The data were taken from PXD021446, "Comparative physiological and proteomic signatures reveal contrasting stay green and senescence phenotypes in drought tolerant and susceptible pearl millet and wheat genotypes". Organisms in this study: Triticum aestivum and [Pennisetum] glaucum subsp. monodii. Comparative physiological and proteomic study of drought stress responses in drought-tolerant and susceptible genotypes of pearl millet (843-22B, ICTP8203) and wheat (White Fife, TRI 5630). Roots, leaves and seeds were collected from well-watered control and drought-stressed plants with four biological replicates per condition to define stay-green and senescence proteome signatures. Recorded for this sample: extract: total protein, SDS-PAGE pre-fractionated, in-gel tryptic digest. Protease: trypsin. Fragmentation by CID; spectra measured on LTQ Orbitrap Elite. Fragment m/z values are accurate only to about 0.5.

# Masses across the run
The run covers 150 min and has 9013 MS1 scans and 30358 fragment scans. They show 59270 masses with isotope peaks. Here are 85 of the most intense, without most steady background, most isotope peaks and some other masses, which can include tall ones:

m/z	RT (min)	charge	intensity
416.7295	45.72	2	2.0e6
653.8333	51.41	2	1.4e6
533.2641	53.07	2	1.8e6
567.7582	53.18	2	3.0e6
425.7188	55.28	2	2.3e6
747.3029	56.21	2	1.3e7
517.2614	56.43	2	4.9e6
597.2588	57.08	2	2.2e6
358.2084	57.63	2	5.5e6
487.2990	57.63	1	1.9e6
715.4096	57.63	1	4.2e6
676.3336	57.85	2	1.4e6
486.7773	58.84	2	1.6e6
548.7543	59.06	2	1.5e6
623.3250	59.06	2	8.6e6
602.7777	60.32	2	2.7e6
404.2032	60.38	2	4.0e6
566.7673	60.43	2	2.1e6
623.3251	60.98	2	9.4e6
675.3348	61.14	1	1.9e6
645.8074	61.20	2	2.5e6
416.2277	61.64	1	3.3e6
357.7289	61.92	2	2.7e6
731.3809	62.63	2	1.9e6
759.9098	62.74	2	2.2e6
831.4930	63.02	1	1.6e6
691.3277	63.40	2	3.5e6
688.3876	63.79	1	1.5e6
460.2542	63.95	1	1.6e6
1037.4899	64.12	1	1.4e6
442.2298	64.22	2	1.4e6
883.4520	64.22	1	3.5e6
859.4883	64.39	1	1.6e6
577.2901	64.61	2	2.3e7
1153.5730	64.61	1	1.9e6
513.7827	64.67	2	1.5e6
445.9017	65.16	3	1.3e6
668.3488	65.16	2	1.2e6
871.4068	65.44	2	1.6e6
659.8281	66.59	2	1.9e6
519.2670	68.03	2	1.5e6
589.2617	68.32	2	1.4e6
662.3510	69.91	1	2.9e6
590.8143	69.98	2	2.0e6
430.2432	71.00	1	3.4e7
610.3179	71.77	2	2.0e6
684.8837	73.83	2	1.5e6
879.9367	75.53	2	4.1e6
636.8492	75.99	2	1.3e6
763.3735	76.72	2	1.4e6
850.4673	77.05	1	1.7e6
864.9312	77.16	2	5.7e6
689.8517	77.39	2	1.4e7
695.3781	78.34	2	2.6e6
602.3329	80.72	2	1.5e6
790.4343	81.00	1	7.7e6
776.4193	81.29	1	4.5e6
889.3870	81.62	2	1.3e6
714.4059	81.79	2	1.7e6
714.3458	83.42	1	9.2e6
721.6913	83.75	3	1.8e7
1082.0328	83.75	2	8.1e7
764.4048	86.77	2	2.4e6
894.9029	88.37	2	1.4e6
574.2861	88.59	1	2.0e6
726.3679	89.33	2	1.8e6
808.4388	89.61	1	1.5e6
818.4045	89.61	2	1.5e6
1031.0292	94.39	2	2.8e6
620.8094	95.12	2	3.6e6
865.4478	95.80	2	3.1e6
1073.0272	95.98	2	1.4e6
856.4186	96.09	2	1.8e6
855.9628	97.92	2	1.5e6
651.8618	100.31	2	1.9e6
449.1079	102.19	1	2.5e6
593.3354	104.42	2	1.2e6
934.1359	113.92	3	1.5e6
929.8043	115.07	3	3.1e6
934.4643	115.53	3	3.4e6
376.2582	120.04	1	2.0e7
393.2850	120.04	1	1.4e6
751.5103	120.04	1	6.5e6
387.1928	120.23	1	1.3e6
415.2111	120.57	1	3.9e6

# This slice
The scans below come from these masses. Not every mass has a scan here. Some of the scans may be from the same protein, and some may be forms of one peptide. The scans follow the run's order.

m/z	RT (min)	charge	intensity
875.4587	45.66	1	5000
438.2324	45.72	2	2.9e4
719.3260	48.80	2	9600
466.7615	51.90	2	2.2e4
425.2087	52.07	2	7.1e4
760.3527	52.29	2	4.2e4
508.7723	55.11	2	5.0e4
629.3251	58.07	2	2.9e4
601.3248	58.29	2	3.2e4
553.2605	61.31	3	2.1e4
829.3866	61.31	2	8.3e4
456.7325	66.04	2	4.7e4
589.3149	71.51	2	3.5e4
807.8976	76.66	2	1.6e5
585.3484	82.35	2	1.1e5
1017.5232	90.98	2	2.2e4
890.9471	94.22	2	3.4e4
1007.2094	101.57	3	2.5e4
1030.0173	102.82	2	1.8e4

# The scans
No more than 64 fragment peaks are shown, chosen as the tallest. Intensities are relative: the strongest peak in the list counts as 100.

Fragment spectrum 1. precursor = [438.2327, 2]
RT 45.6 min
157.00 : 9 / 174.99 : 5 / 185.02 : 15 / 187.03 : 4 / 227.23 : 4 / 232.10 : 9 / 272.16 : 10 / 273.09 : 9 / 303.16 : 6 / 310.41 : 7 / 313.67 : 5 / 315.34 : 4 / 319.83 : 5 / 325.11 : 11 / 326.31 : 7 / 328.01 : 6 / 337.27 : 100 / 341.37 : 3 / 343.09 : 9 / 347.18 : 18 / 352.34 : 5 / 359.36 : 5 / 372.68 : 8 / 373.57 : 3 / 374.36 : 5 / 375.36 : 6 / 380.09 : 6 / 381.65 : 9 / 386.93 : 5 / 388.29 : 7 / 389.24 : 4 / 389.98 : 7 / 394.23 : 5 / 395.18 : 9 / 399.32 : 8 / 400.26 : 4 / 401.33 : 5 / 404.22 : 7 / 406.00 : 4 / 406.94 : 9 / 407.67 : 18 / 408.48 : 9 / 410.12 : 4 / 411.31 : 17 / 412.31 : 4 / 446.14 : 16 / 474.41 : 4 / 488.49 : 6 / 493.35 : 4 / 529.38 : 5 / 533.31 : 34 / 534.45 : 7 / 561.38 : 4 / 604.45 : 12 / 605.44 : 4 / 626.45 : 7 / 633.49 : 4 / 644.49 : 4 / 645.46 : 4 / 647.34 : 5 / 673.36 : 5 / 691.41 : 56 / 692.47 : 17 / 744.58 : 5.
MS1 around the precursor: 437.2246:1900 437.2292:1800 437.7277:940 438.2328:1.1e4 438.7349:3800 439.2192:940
Fragment ions: 174.99 y1, 232.10 y2, 347.18 y3, 446.14 y4, 533.31 y5, 604.45 y6, 691.41 y7, 381.65 y8++, 185.02 b2, 272.16 b3, 343.09 b4, 529.38 b6, 337.27 y7-H2O++, 325.11 b4-H2O, 157.00 a2 or y1-H2O, 534.45 y5 iso1, 605.44 y6 iso1, 692.47 y7 iso1
Sequences that fit:
1) LASASVDGR | near certain

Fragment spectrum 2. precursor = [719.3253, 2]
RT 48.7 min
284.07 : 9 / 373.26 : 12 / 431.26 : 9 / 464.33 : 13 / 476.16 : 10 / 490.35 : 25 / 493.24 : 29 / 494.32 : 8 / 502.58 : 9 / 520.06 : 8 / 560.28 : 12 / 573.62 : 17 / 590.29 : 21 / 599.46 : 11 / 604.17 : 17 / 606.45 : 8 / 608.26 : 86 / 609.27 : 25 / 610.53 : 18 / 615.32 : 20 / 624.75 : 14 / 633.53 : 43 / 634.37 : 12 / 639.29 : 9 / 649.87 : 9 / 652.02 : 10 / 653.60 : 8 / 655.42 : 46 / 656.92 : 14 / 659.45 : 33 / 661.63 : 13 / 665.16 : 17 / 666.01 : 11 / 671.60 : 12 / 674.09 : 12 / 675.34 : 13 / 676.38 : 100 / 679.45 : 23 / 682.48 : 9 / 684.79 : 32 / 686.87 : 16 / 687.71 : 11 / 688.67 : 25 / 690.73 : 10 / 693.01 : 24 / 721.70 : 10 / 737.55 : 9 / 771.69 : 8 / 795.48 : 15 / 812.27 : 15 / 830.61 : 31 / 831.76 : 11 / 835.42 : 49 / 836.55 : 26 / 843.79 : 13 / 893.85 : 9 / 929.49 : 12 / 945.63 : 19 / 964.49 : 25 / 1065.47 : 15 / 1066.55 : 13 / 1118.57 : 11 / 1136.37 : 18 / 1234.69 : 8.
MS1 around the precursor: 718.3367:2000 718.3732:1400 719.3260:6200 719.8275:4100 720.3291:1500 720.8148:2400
Fragment ions: 493.24 y5, 608.26 y6, 835.42 y8, 964.49 y9, 1065.47 y10, 633.53 y12++, 373.26 b4, 830.61 b8, 590.29 y6-H2O, 1118.57 y11-H2O, 284.07 b3-H2O, 494.32 y5 iso1, 609.27 y6 iso1, 831.76 b8 iso1, 836.55 y8 iso1, 1066.55 y10 iso1
Sequences that fit:
1) TAEATENIN[+0.9840]GSSSR | near certain

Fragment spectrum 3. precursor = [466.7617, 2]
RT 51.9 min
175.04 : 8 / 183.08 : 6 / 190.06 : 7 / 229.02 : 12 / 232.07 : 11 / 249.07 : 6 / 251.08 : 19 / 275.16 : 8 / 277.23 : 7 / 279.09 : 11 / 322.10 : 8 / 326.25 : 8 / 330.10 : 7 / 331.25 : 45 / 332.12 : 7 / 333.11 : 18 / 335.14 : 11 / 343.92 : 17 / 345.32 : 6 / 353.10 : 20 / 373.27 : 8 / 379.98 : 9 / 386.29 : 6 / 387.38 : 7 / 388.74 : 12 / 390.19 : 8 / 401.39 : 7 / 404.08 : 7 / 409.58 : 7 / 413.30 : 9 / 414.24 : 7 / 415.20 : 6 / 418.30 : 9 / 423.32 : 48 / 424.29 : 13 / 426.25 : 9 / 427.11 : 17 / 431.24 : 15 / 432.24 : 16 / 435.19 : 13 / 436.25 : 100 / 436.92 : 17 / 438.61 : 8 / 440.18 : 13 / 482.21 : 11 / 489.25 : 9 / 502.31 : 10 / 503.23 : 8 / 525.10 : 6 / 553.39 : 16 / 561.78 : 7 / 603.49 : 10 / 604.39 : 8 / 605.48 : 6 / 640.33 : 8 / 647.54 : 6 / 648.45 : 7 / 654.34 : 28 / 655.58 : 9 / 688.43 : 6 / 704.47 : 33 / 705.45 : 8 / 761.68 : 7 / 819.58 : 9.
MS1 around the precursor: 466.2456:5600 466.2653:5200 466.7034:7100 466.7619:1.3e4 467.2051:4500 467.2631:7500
Fragment ions: 175.04 y1, 232.07 y2, 331.25 y3, 502.31 y4, 603.49 y5, 704.47 y6, 819.58 y7, 229.02 b2, 330.10 b3, 431.24 b4, 413.30 b4-H2O, 705.45 y6 iso1
Sequences that fit:
1) IDTTK[+43.0058]VGR | very likely

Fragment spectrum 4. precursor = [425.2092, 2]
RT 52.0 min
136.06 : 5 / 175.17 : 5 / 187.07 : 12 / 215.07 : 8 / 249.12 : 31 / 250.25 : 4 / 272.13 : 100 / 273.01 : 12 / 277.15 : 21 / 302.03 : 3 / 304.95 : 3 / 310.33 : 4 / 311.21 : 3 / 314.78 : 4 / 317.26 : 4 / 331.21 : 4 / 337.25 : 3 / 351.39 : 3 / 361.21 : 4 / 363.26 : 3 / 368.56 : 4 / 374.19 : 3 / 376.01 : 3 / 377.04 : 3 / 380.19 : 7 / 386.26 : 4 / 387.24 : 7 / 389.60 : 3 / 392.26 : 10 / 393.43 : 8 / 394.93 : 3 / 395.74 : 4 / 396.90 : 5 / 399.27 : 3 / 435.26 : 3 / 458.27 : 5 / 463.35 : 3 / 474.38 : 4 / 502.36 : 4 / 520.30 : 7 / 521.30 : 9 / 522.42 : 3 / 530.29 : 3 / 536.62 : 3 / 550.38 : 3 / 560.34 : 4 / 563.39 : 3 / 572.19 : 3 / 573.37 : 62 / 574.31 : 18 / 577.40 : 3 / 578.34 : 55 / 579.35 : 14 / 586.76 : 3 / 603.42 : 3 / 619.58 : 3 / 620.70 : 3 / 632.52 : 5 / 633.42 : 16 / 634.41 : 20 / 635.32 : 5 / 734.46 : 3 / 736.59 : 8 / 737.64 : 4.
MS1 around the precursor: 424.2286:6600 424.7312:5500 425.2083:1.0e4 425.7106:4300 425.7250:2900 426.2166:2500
Fragment ions: 175.17 y1, 272.13 y2, 387.24 y3, 458.27 y4, 573.37 y5, 277.15 b2, 392.26 b3, 463.35 b4, 578.34 b5, 374.19 b3-H2O, 560.34 b5-H2O, 249.12 a2, 136.06 immonium Y, 574.31 y5 iso1, 579.35 b5 iso1
Sequences that fit:
1) LYDADPR | near certain

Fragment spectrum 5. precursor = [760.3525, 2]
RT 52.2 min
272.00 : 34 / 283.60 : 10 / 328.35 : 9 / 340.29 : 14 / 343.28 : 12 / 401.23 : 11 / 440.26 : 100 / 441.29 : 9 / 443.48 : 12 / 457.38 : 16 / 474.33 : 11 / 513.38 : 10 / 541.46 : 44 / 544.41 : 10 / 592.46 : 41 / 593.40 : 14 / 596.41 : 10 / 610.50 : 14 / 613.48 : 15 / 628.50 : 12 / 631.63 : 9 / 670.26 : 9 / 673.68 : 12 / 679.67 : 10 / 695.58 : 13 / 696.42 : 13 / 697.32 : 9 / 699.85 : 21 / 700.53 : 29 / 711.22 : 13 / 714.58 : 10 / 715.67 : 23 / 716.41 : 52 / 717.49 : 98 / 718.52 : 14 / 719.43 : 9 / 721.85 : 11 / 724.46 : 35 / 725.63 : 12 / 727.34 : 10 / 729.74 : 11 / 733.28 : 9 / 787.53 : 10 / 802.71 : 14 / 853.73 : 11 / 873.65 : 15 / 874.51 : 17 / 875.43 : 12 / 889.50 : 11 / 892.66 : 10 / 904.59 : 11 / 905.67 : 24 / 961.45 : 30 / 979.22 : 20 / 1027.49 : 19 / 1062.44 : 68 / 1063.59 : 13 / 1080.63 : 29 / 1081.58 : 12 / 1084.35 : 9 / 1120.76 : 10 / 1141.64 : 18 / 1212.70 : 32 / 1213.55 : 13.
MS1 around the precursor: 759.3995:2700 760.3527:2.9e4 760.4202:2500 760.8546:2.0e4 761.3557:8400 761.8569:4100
Fragment ions: 440.26 y4, 541.46 y5, 628.50 y6, 715.67 y7, 802.71 y8, 889.50 y9, 1120.76 y12, 457.38 b6, 544.41 b7, 892.66 b11, 1080.63 b13, 610.50 y6-H2O, 613.48 b8-H2O, 700.53 b9-H2O, 787.53 b10-H2O, 874.51 b11-H2O, 961.45 b12-H2O, 1062.44 b13-H2O, 272.00 b3 or y2, 343.28 b4 or y3, 441.29 y4 iso1, 875.43 b11-H2O iso1, 1081.58 b13 iso1
Sequences that fit:
1) [+42.0106]-SAAAGGSSSSSSTPAPR | near certain

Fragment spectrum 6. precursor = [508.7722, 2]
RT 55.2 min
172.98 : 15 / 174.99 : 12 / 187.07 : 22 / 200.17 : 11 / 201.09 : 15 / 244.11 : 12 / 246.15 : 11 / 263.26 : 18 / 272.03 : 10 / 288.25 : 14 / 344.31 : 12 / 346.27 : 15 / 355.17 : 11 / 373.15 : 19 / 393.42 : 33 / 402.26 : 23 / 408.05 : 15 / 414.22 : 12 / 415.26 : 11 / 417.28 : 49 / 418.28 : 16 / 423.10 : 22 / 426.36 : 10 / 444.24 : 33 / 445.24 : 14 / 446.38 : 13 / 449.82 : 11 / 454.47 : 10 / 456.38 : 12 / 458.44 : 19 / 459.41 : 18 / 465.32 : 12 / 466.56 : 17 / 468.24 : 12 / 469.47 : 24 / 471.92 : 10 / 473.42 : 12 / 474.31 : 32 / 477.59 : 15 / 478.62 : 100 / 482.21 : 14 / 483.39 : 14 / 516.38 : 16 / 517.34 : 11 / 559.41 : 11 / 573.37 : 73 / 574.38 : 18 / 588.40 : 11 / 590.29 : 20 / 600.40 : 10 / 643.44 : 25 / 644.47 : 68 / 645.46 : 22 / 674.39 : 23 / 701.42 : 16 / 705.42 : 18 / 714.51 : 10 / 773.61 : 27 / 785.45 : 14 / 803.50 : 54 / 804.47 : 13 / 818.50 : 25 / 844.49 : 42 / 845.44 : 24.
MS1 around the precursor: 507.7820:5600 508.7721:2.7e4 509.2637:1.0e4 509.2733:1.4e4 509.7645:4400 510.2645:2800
Fragment ions: 288.25 y2, 417.28 y3, 516.38 y4, 573.37 y5, 644.47 y6, 844.49 y8, 458.44 y9++, 172.98 b2, 244.11 b3, 373.15 b4, 444.24 b5, 600.40 b7, 355.17 b4-H2O, 418.28 y3 iso1, 445.24 b5 iso1, 574.38 y5 iso1, 645.46 y6 iso1, 845.44 y8 iso1
Sequences that fit:
1) TAAEAGVELR | near certain

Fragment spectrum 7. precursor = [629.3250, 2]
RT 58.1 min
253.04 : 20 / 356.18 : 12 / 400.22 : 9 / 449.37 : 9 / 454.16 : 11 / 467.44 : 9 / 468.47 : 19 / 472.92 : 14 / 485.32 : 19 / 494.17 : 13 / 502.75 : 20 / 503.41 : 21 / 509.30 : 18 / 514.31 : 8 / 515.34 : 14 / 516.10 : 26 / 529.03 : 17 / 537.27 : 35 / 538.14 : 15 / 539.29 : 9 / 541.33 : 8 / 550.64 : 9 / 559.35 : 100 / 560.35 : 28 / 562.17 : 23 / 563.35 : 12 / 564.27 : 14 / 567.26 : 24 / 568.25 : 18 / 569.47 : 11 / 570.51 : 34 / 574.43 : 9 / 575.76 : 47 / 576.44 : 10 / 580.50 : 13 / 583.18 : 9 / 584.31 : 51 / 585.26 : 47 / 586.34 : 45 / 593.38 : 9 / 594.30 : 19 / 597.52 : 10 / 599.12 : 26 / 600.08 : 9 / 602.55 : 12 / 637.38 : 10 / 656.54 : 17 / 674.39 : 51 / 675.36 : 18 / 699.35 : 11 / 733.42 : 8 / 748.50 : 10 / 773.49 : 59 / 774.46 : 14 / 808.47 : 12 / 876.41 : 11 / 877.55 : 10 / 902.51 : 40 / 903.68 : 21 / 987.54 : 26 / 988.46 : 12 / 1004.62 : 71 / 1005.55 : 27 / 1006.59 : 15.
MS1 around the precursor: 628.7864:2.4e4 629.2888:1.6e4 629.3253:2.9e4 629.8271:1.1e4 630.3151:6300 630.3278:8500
Fragment ions: 559.35 y5, 674.39 y6, 773.49 y7, 902.51 y8, 537.27 y9++, 356.18 b3, 485.32 b4, 584.31 b5, 699.35 b6, 541.33 y5-H2O, 560.35 y5 iso1, 675.36 y6 iso1, 774.46 y7 iso1, 903.68 y8 iso1
Sequences that fit:
1) LAK[+43.0058]EVDPTGER | very likely

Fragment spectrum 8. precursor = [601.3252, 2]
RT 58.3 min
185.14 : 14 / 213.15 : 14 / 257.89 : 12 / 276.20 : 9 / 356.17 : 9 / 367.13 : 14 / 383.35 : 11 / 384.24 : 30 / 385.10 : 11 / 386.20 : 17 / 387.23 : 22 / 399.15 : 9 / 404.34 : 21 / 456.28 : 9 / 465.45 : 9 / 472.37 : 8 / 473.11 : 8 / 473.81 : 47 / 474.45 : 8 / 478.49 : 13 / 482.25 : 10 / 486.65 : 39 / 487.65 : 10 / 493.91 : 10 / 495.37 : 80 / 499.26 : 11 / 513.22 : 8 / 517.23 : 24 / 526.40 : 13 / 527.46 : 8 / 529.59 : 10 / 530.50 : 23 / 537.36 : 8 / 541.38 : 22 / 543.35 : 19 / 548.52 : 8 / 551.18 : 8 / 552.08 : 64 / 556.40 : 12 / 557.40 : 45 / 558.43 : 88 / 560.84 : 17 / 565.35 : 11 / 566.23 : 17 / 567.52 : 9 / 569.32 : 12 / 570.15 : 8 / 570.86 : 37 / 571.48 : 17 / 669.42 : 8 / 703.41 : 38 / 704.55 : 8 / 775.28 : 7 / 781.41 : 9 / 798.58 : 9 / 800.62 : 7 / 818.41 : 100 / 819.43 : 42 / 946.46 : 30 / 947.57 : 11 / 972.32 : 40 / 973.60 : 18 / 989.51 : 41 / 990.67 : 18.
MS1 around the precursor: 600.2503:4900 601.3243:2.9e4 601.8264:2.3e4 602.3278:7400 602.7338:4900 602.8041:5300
Fragment ions: 276.20 y2, 404.34 y3, 517.23 y4, 703.41 y6, 818.41 y7, 989.51 y8, 495.37 y8++, 552.08 y9++, 213.15 b2, 384.24 b3, 499.26 b4, 798.58 b7, 386.20 y3-H2O, 387.23 y3-NH3, 482.25 b4-NH3, 781.41 b7-NH3, 185.14 a2, 385.10 b3 iso1, 704.55 y6 iso1, 819.43 y7 iso1, 990.67 y8 iso1
Sequences that fit:
1) VLK[+43.0058]DDAIQEK | very likely

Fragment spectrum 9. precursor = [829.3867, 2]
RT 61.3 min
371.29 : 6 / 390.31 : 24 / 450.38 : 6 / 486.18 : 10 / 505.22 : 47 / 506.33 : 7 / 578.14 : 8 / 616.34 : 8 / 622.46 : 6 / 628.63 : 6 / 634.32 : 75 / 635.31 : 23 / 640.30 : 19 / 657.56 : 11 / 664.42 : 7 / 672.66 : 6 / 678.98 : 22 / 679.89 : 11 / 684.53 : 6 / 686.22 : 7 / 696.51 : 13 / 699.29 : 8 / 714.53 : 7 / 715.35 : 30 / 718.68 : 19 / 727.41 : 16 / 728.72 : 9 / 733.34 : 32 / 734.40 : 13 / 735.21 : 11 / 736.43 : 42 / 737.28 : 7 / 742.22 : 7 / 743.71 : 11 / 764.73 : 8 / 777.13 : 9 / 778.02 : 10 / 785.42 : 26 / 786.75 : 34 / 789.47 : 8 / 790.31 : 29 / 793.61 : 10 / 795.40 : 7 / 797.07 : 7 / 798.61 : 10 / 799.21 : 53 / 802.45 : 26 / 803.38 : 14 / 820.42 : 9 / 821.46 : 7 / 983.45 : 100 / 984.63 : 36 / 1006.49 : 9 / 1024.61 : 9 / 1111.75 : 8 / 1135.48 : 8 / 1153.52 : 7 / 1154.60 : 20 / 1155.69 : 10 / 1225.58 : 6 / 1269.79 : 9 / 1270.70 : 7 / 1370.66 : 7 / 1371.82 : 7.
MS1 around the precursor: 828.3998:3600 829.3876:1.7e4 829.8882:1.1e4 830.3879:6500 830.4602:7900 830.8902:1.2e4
Fragment ions: 390.31 y3, 505.22 y4, 634.32 y5, 733.34 y6, 983.45 y8, 1154.60 y9, 578.14 y9++, 1370.66 y11, 736.43 y12++, 1024.61 b9, 1153.52 b10, 616.34 y5-H2O, 715.35 y6-H2O, 802.45 y7-H2O, 727.41 y12-H2O++, 371.29 b4-H2O, 486.18 b5-H2O, 1006.49 b9-H2O, 1135.48 b10-H2O, 506.33 y4 iso1, 635.31 y5 iso1, 734.40 y6 iso1, 984.63 y8 iso1, 1155.69 y9 iso1, 1371.82 y11 iso1
Sequences that fit:
1) SVTTDK[+43.0058]YSVEDSQR | very likely

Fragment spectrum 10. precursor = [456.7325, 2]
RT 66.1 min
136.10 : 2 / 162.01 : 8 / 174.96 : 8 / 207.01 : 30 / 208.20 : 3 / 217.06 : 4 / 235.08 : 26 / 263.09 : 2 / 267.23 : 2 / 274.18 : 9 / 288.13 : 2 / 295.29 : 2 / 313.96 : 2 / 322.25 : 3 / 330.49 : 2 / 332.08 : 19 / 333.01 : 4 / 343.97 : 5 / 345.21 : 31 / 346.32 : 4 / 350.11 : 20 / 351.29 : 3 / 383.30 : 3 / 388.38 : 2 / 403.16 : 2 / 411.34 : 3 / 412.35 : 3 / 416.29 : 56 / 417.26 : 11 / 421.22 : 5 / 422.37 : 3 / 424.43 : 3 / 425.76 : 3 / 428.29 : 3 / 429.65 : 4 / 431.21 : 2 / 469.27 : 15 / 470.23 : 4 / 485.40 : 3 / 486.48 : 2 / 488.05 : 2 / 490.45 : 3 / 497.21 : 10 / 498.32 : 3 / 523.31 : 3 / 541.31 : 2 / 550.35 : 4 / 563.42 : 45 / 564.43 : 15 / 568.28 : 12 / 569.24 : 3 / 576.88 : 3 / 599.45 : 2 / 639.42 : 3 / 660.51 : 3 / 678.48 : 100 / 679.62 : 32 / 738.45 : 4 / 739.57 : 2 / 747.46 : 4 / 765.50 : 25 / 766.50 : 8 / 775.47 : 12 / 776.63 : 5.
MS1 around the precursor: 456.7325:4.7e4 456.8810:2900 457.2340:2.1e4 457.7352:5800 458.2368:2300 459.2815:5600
Fragment ions: 274.18 y2, 345.21 y3, 416.29 y4, 563.42 y5, 678.48 y6, 765.50 y7, 235.08 b2, 350.11 b3, 497.21 b4, 568.28 b5, 639.42 b6, 738.45 b7, 747.46 y7-H2O, 217.06 b2-H2O, 332.08 b3-H2O, 207.01 a2, 351.29 b3 iso1, 417.26 y4 iso1, 498.32 b4 iso1, 564.43 y5 iso1, 569.24 b5 iso1, 679.62 y6 iso1, 766.50 y7 iso1
Sequences that fit:
1) FSDFAAVR | near certain

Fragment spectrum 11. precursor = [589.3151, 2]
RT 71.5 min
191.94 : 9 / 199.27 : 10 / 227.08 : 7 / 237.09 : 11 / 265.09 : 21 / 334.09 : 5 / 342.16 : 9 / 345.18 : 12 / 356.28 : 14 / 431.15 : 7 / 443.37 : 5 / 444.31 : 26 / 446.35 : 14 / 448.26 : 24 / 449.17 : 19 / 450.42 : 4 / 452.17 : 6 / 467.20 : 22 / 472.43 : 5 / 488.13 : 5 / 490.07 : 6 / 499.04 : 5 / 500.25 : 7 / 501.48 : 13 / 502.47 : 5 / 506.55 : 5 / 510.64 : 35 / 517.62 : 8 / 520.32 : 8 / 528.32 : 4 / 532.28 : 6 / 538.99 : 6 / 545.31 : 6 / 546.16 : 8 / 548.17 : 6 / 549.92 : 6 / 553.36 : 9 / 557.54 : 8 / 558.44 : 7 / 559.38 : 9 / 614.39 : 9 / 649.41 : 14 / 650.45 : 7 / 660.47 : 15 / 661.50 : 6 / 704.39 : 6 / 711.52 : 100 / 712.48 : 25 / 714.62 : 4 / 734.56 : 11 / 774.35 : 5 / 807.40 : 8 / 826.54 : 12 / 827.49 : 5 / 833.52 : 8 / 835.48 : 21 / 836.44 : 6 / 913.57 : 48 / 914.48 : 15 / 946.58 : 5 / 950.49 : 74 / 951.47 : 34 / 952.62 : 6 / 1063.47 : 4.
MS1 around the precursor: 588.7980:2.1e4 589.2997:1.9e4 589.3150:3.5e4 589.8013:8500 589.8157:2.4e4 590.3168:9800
Fragment ions: 345.18 y3, 444.31 y4, 557.54 y5, 614.39 y6, 711.52 y7, 356.28 y7++, 826.54 y8, 913.57 y9, 265.09 b2, 467.20 b4, 833.52 b8, 946.58 b9, 448.26 y9-H2O++, 334.09 b3-H2O, 546.16 b5-H2O, 237.09 a2, 712.48 y7 iso1, 827.49 y8 iso1, 914.48 y9 iso1
Sequences that fit:
1) YTSDPGLVLGR | near certain

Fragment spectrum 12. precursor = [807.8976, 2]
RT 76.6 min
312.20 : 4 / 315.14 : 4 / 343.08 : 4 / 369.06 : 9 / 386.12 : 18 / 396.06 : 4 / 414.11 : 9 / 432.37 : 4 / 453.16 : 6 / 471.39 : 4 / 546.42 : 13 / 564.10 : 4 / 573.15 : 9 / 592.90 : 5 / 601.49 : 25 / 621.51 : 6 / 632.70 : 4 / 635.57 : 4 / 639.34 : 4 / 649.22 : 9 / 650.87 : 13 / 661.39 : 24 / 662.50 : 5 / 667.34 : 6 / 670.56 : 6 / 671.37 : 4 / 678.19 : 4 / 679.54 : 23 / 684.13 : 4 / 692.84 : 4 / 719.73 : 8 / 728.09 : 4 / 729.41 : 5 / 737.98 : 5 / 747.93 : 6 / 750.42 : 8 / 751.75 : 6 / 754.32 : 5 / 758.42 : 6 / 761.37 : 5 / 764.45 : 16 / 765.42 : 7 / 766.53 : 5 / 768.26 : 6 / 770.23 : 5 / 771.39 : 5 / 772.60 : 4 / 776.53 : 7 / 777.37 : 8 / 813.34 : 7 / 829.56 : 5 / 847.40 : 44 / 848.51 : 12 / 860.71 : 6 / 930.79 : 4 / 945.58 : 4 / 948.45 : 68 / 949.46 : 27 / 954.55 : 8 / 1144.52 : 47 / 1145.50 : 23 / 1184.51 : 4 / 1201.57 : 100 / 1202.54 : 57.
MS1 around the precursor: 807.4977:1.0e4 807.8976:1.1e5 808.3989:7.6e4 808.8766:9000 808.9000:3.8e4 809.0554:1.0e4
Fragment ions: 432.37 y4, 546.42 y5, 661.39 y6, 847.40 y7, 948.45 y8, 1144.52 y10, 573.15 y10++, 1201.57 y11, 601.49 y11++, 650.87 y12++, 679.54 y13++, 315.14 b4, 414.11 b5, 471.39 b6, 667.34 b8, 768.26 b9, 954.55 b10, 1184.51 y11-NH3, 396.06 b5-H2O, 453.16 b6-H2O, 649.22 b8-H2O, 750.42 b9-H2O, 386.12 a5, 639.34 a8, 662.50 y6 iso1, 848.51 y7 iso1, 949.46 y8 iso1, 1145.50 y10 iso1, 1202.54 y11 iso1
Sequences that fit:
1) AADGVGPVTWDNSVAR | near certain

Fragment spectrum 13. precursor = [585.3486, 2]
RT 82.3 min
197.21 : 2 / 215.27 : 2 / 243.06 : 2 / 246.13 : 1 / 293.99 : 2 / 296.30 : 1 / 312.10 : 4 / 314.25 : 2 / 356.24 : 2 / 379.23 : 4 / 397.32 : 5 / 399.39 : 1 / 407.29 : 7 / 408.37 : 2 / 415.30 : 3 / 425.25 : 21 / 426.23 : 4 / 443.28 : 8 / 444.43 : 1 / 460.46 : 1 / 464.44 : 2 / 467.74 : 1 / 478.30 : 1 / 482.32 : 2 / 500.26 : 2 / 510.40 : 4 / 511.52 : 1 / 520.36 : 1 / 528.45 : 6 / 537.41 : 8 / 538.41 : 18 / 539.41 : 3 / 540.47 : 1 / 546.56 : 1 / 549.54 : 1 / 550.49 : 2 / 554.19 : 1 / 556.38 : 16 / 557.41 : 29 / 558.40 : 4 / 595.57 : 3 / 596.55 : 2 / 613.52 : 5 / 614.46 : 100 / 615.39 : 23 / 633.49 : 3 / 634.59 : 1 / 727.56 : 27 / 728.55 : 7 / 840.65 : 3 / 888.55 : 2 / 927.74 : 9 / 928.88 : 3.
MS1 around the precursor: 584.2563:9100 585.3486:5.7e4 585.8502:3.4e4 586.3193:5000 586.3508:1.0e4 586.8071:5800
Fragment ions: 557.41 y5, 614.46 y6, 727.56 y7, 840.65 y8, 927.74 y9, 464.44 y9++, 443.28 b4, 556.38 b5, 613.52 b6, 425.25 b4-H2O, 538.41 b5-H2O, 595.57 b6-H2O, 215.27 a2, 415.30 a4, 528.45 a5, 426.23 b4-H2O iso1, 444.43 b4 iso1, 558.40 y5 iso1, 596.55 b6-H2O iso1, 615.39 y6 iso1, 728.55 y7 iso1, 928.88 y9 iso1
Sequences that fit:
1) EISLLGPTIAR | near certain

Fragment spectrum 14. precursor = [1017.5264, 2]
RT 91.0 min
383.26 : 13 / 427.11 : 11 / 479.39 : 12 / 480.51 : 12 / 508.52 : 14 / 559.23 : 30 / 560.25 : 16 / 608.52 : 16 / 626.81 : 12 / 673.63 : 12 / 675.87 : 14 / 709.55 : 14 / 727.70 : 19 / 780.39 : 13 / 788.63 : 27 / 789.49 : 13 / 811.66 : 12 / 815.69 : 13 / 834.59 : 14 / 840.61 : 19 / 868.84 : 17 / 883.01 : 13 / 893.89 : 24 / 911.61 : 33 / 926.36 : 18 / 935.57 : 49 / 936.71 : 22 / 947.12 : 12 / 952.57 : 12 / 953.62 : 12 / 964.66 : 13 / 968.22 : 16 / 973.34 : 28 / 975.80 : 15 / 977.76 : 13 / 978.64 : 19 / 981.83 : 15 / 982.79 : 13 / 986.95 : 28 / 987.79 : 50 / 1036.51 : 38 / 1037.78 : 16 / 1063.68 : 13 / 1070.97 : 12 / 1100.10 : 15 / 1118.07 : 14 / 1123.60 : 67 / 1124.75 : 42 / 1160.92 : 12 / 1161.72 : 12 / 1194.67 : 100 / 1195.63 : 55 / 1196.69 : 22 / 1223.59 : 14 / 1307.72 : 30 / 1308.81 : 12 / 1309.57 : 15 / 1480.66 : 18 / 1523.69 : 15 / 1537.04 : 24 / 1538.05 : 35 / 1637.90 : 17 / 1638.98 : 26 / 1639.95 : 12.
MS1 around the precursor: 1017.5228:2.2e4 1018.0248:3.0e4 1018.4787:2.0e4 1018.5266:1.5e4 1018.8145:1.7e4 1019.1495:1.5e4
Fragment ions: 559.23 y5, 788.63 y7, 935.57 y8, 1036.51 y9, 1123.60 y10, 1194.67 y11, 1307.72 y12, 1637.90 y16, 840.61 b9, 911.61 b10, 709.55 b8-H2O, 789.49 y7 iso1, 936.71 y8 iso1, 1124.75 y10 iso1, 1195.63 y11 iso1, 1308.81 y12 iso1
Sequences that fit:
1) LALVTGGDIASTFDNPESVK | near certain

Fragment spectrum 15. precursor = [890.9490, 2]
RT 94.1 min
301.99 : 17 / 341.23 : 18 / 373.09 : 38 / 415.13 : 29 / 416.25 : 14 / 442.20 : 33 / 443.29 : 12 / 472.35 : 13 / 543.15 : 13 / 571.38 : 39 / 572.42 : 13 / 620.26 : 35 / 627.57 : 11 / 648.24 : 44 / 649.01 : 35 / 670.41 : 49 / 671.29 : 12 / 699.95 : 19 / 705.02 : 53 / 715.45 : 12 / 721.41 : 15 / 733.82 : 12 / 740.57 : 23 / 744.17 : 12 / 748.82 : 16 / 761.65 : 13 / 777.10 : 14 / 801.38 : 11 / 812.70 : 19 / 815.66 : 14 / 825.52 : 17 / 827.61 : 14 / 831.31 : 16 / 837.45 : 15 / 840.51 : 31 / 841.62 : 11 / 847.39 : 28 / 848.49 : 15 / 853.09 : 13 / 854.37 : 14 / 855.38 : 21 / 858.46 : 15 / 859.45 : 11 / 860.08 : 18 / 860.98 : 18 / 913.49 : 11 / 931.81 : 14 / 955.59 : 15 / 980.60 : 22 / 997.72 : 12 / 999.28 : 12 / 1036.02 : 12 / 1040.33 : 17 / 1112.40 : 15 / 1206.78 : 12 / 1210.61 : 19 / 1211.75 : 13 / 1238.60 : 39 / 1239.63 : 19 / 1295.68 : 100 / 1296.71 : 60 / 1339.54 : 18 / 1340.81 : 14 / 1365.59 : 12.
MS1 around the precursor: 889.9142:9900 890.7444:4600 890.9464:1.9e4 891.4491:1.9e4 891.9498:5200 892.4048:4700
Fragment ions: 442.20 y4, 571.38 y5, 670.41 y6, 840.51 y8, 955.59 y9, 1238.60 y12, 620.26 y12++, 1295.68 y13, 648.24 y13++, 705.02 y14++, 740.57 y15++, 301.99 b2, 373.09 b3, 1210.61 b12, 1339.54 b13, 543.15 b5 or y10++, 443.29 y4 iso1, 572.42 y5 iso1, 671.29 y6 iso1, 841.62 y8 iso1, 1211.75 b12 iso1, 1239.63 y12 iso1, 1296.71 y13 iso1
Sequences that fit:
1) DWAIGPGEDGLVEPVAR | near certain

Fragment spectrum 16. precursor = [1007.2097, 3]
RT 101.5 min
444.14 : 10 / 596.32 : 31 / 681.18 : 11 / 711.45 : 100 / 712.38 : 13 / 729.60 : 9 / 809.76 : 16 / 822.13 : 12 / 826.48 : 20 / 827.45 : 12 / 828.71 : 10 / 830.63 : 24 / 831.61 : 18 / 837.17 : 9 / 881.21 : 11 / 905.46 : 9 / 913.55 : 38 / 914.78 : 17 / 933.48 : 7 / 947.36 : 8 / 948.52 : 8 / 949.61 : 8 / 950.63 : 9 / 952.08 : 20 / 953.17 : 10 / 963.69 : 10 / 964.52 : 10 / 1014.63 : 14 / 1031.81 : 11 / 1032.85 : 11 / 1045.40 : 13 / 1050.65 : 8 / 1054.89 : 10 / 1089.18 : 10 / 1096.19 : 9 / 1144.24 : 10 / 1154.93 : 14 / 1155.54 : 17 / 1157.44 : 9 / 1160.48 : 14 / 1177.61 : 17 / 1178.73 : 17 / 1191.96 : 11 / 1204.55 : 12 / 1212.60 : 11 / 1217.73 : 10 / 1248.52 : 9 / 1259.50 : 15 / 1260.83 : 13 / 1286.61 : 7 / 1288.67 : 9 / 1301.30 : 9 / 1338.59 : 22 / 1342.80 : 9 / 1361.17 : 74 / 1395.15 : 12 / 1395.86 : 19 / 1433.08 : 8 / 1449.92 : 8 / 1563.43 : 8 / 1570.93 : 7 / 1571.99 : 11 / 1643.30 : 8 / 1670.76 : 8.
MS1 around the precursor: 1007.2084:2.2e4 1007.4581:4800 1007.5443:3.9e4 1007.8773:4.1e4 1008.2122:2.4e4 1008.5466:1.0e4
Relative to scan 11, the neutral mass is about 1841.99 Da heavier. The peaks in common include scan 11's y7, y8 and y9.
Fragment ions: 711.45 y7, 826.48 y8, 913.55 y9, 1014.63 y10, 1177.61 y11, 1449.92 y13, 830.63 y15++, 881.21 y16++, 1212.60 y22++, 596.32 b6, 729.60 b14++, 1570.93 b15, 1288.67 b24++, 1338.59 b25++, 1395.15 b26++, 1342.80 b13-H2O, 712.38 y7 iso1, 827.45 y8 iso1
Sequences that fit:
1) LPGEAQPPQLEVTPITK[+43.0058]YTSDPGLVLGR | very likely

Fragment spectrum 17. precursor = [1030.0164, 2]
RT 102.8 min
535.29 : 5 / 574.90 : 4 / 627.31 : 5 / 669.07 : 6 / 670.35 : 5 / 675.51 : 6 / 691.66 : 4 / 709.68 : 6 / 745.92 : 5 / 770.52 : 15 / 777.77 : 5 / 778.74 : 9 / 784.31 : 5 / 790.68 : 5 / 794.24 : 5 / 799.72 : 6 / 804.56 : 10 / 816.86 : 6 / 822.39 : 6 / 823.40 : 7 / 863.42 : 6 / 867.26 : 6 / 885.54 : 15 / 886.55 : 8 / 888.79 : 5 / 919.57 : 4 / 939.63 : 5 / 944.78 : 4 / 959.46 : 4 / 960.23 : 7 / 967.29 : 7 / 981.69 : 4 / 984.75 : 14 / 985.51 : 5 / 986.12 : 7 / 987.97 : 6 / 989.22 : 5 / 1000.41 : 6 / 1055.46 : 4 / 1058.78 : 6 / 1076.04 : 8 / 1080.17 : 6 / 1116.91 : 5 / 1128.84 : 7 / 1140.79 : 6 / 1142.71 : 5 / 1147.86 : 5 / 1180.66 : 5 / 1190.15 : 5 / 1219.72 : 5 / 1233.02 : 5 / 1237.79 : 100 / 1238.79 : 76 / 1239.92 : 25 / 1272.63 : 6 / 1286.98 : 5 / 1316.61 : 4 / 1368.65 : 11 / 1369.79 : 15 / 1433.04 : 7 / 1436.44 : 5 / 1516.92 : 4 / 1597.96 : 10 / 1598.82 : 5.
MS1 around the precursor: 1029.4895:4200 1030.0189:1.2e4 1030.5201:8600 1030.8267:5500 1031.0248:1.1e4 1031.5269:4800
Fragment ions: 770.52 y8, 885.54 y9, 984.75 y10, 1140.79 y12, 1237.79 y13, 1368.65 y14, 822.39 b6, 919.57 b7, 1219.72 y13-H2O, 804.56 b6-H2O, 886.55 y9 iso1, 1238.79 y13 iso1
Sequences that fit:
1) WIDEFMPGVVDTAGGPVLR | very likely

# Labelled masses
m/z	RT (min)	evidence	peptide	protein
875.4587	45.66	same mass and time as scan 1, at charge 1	LASASVDGR	Enhancer of mRNA-decapping protein 4 WD40 repeat region domain-containing protein (A0A9R1M510)
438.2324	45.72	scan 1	LASASVDGR	Enhancer of mRNA-decapping protein 4 WD40 repeat region domain-containing protein (A0A9R1M510)
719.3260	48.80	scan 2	TAEATENIN[+0.9840]GSSSR	Enhancer of mRNA-decapping protein 4 WD40 repeat region domain-containing protein (A0A9R1M510)
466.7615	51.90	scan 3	IDTTK[+43.0058]VGR	Enhancer of mRNA-decapping protein 4 WD40 repeat region domain-containing protein (A0A9R1M510)
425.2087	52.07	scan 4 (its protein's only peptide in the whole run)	LYDADPR	glucan endo-1,3-beta-D-glucosidase (A0A9R1ERK7) (rests on one peptide)
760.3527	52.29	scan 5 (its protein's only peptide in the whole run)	[+42.0106]-SAAAGGSSSSSSTPAPR	Zerumbone synthase (A0A3B6LW23) (rests on one peptide)
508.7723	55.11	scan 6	TAAEAGVELR	FAD dependent oxidoreductase domain-containing protein (A0A9R1HX46)
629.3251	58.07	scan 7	LAK[+43.0058]EVDPTGER	Dynamin-related protein 1C (W5ERE6)
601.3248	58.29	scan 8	VLK[+43.0058]DDAIQEK	T-complex protein 1 subunit beta (A0A9R1HL64)
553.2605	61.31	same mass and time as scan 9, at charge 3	SVTTDK[+43.0058]YSVEDSQR	Enhancer of mRNA-decapping protein 4 WD40 repeat region domain-containing protein (A0A9R1M510)
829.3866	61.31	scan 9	SVTTDK[+43.0058]YSVEDSQR	Enhancer of mRNA-decapping protein 4 WD40 repeat region domain-containing protein (A0A9R1M510)
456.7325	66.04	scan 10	FSDFAAVR	Dynamin-related protein 1C (W5ERE6)
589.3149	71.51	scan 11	YTSDPGLVLGR	Enhancer of mRNA-decapping protein 4 WD40 repeat region domain-containing protein (A0A9R1M510)
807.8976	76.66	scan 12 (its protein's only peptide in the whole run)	AADGVGPVTWDNSVAR	Pr-1-18 (rests on one peptide)
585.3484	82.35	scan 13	EISLLGPTIAR	Enhancer of mRNA-decapping protein 4 WD40 repeat region domain-containing protein (A0A9R1M510)
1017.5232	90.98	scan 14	LALVTGGDIASTFDNPESVK	T-complex protein 1 subunit beta (A0A9R1HL64)
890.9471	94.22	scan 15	DWAIGPGEDGLVEPVAR	FAD dependent oxidoreductase domain-containing protein (A0A9R1HX46)
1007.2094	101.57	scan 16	LPGEAQPPQLEVTPITK[+43.0058]YTSDPGLVLGR	Enhancer of mRNA-decapping protein 4 WD40 repeat region domain-containing protein (A0A9R1M510)
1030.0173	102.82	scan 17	WIDEFMPGVVDTAGGPVLR	a variant or close relative of FAD dependent oxidoreductase domain-containing protein (A0A9R1HX46)

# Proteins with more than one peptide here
- Scans 1, 2, 3, 9, 11, 13 and 16: 7 peptides of Enhancer of mRNA-decapping protein 4 WD40 repeat region domain-containing protein (CFC21_102266, A0A9R1M510, Triticum aestivum). These scans cover residues 183-210, 261-269, 329-336, 786-799, 820-833 and 985-995 of its 1308 residues.
- Scans 6, 15 and 17: 3 peptides of FAD dependent oxidoreductase domain-containing protein (CFC21_078315, A0A9R1HX46, Triticum aestivum) or of its close relatives.
- Scans 7 and 10: 2 peptides of Dynamin-related protein 1C (LOC123095883, W5ERE6, Triticum aestivum). These scans cover residues 98-105 and 196-206 of its 610 residues.
- Scans 8 and 14: 2 peptides of T-complex protein 1 subunit beta (CFC21_073021, A0A9R1HL64, Triticum aestivum). These scans cover residues 10-19 and 322-341 of its 531 residues.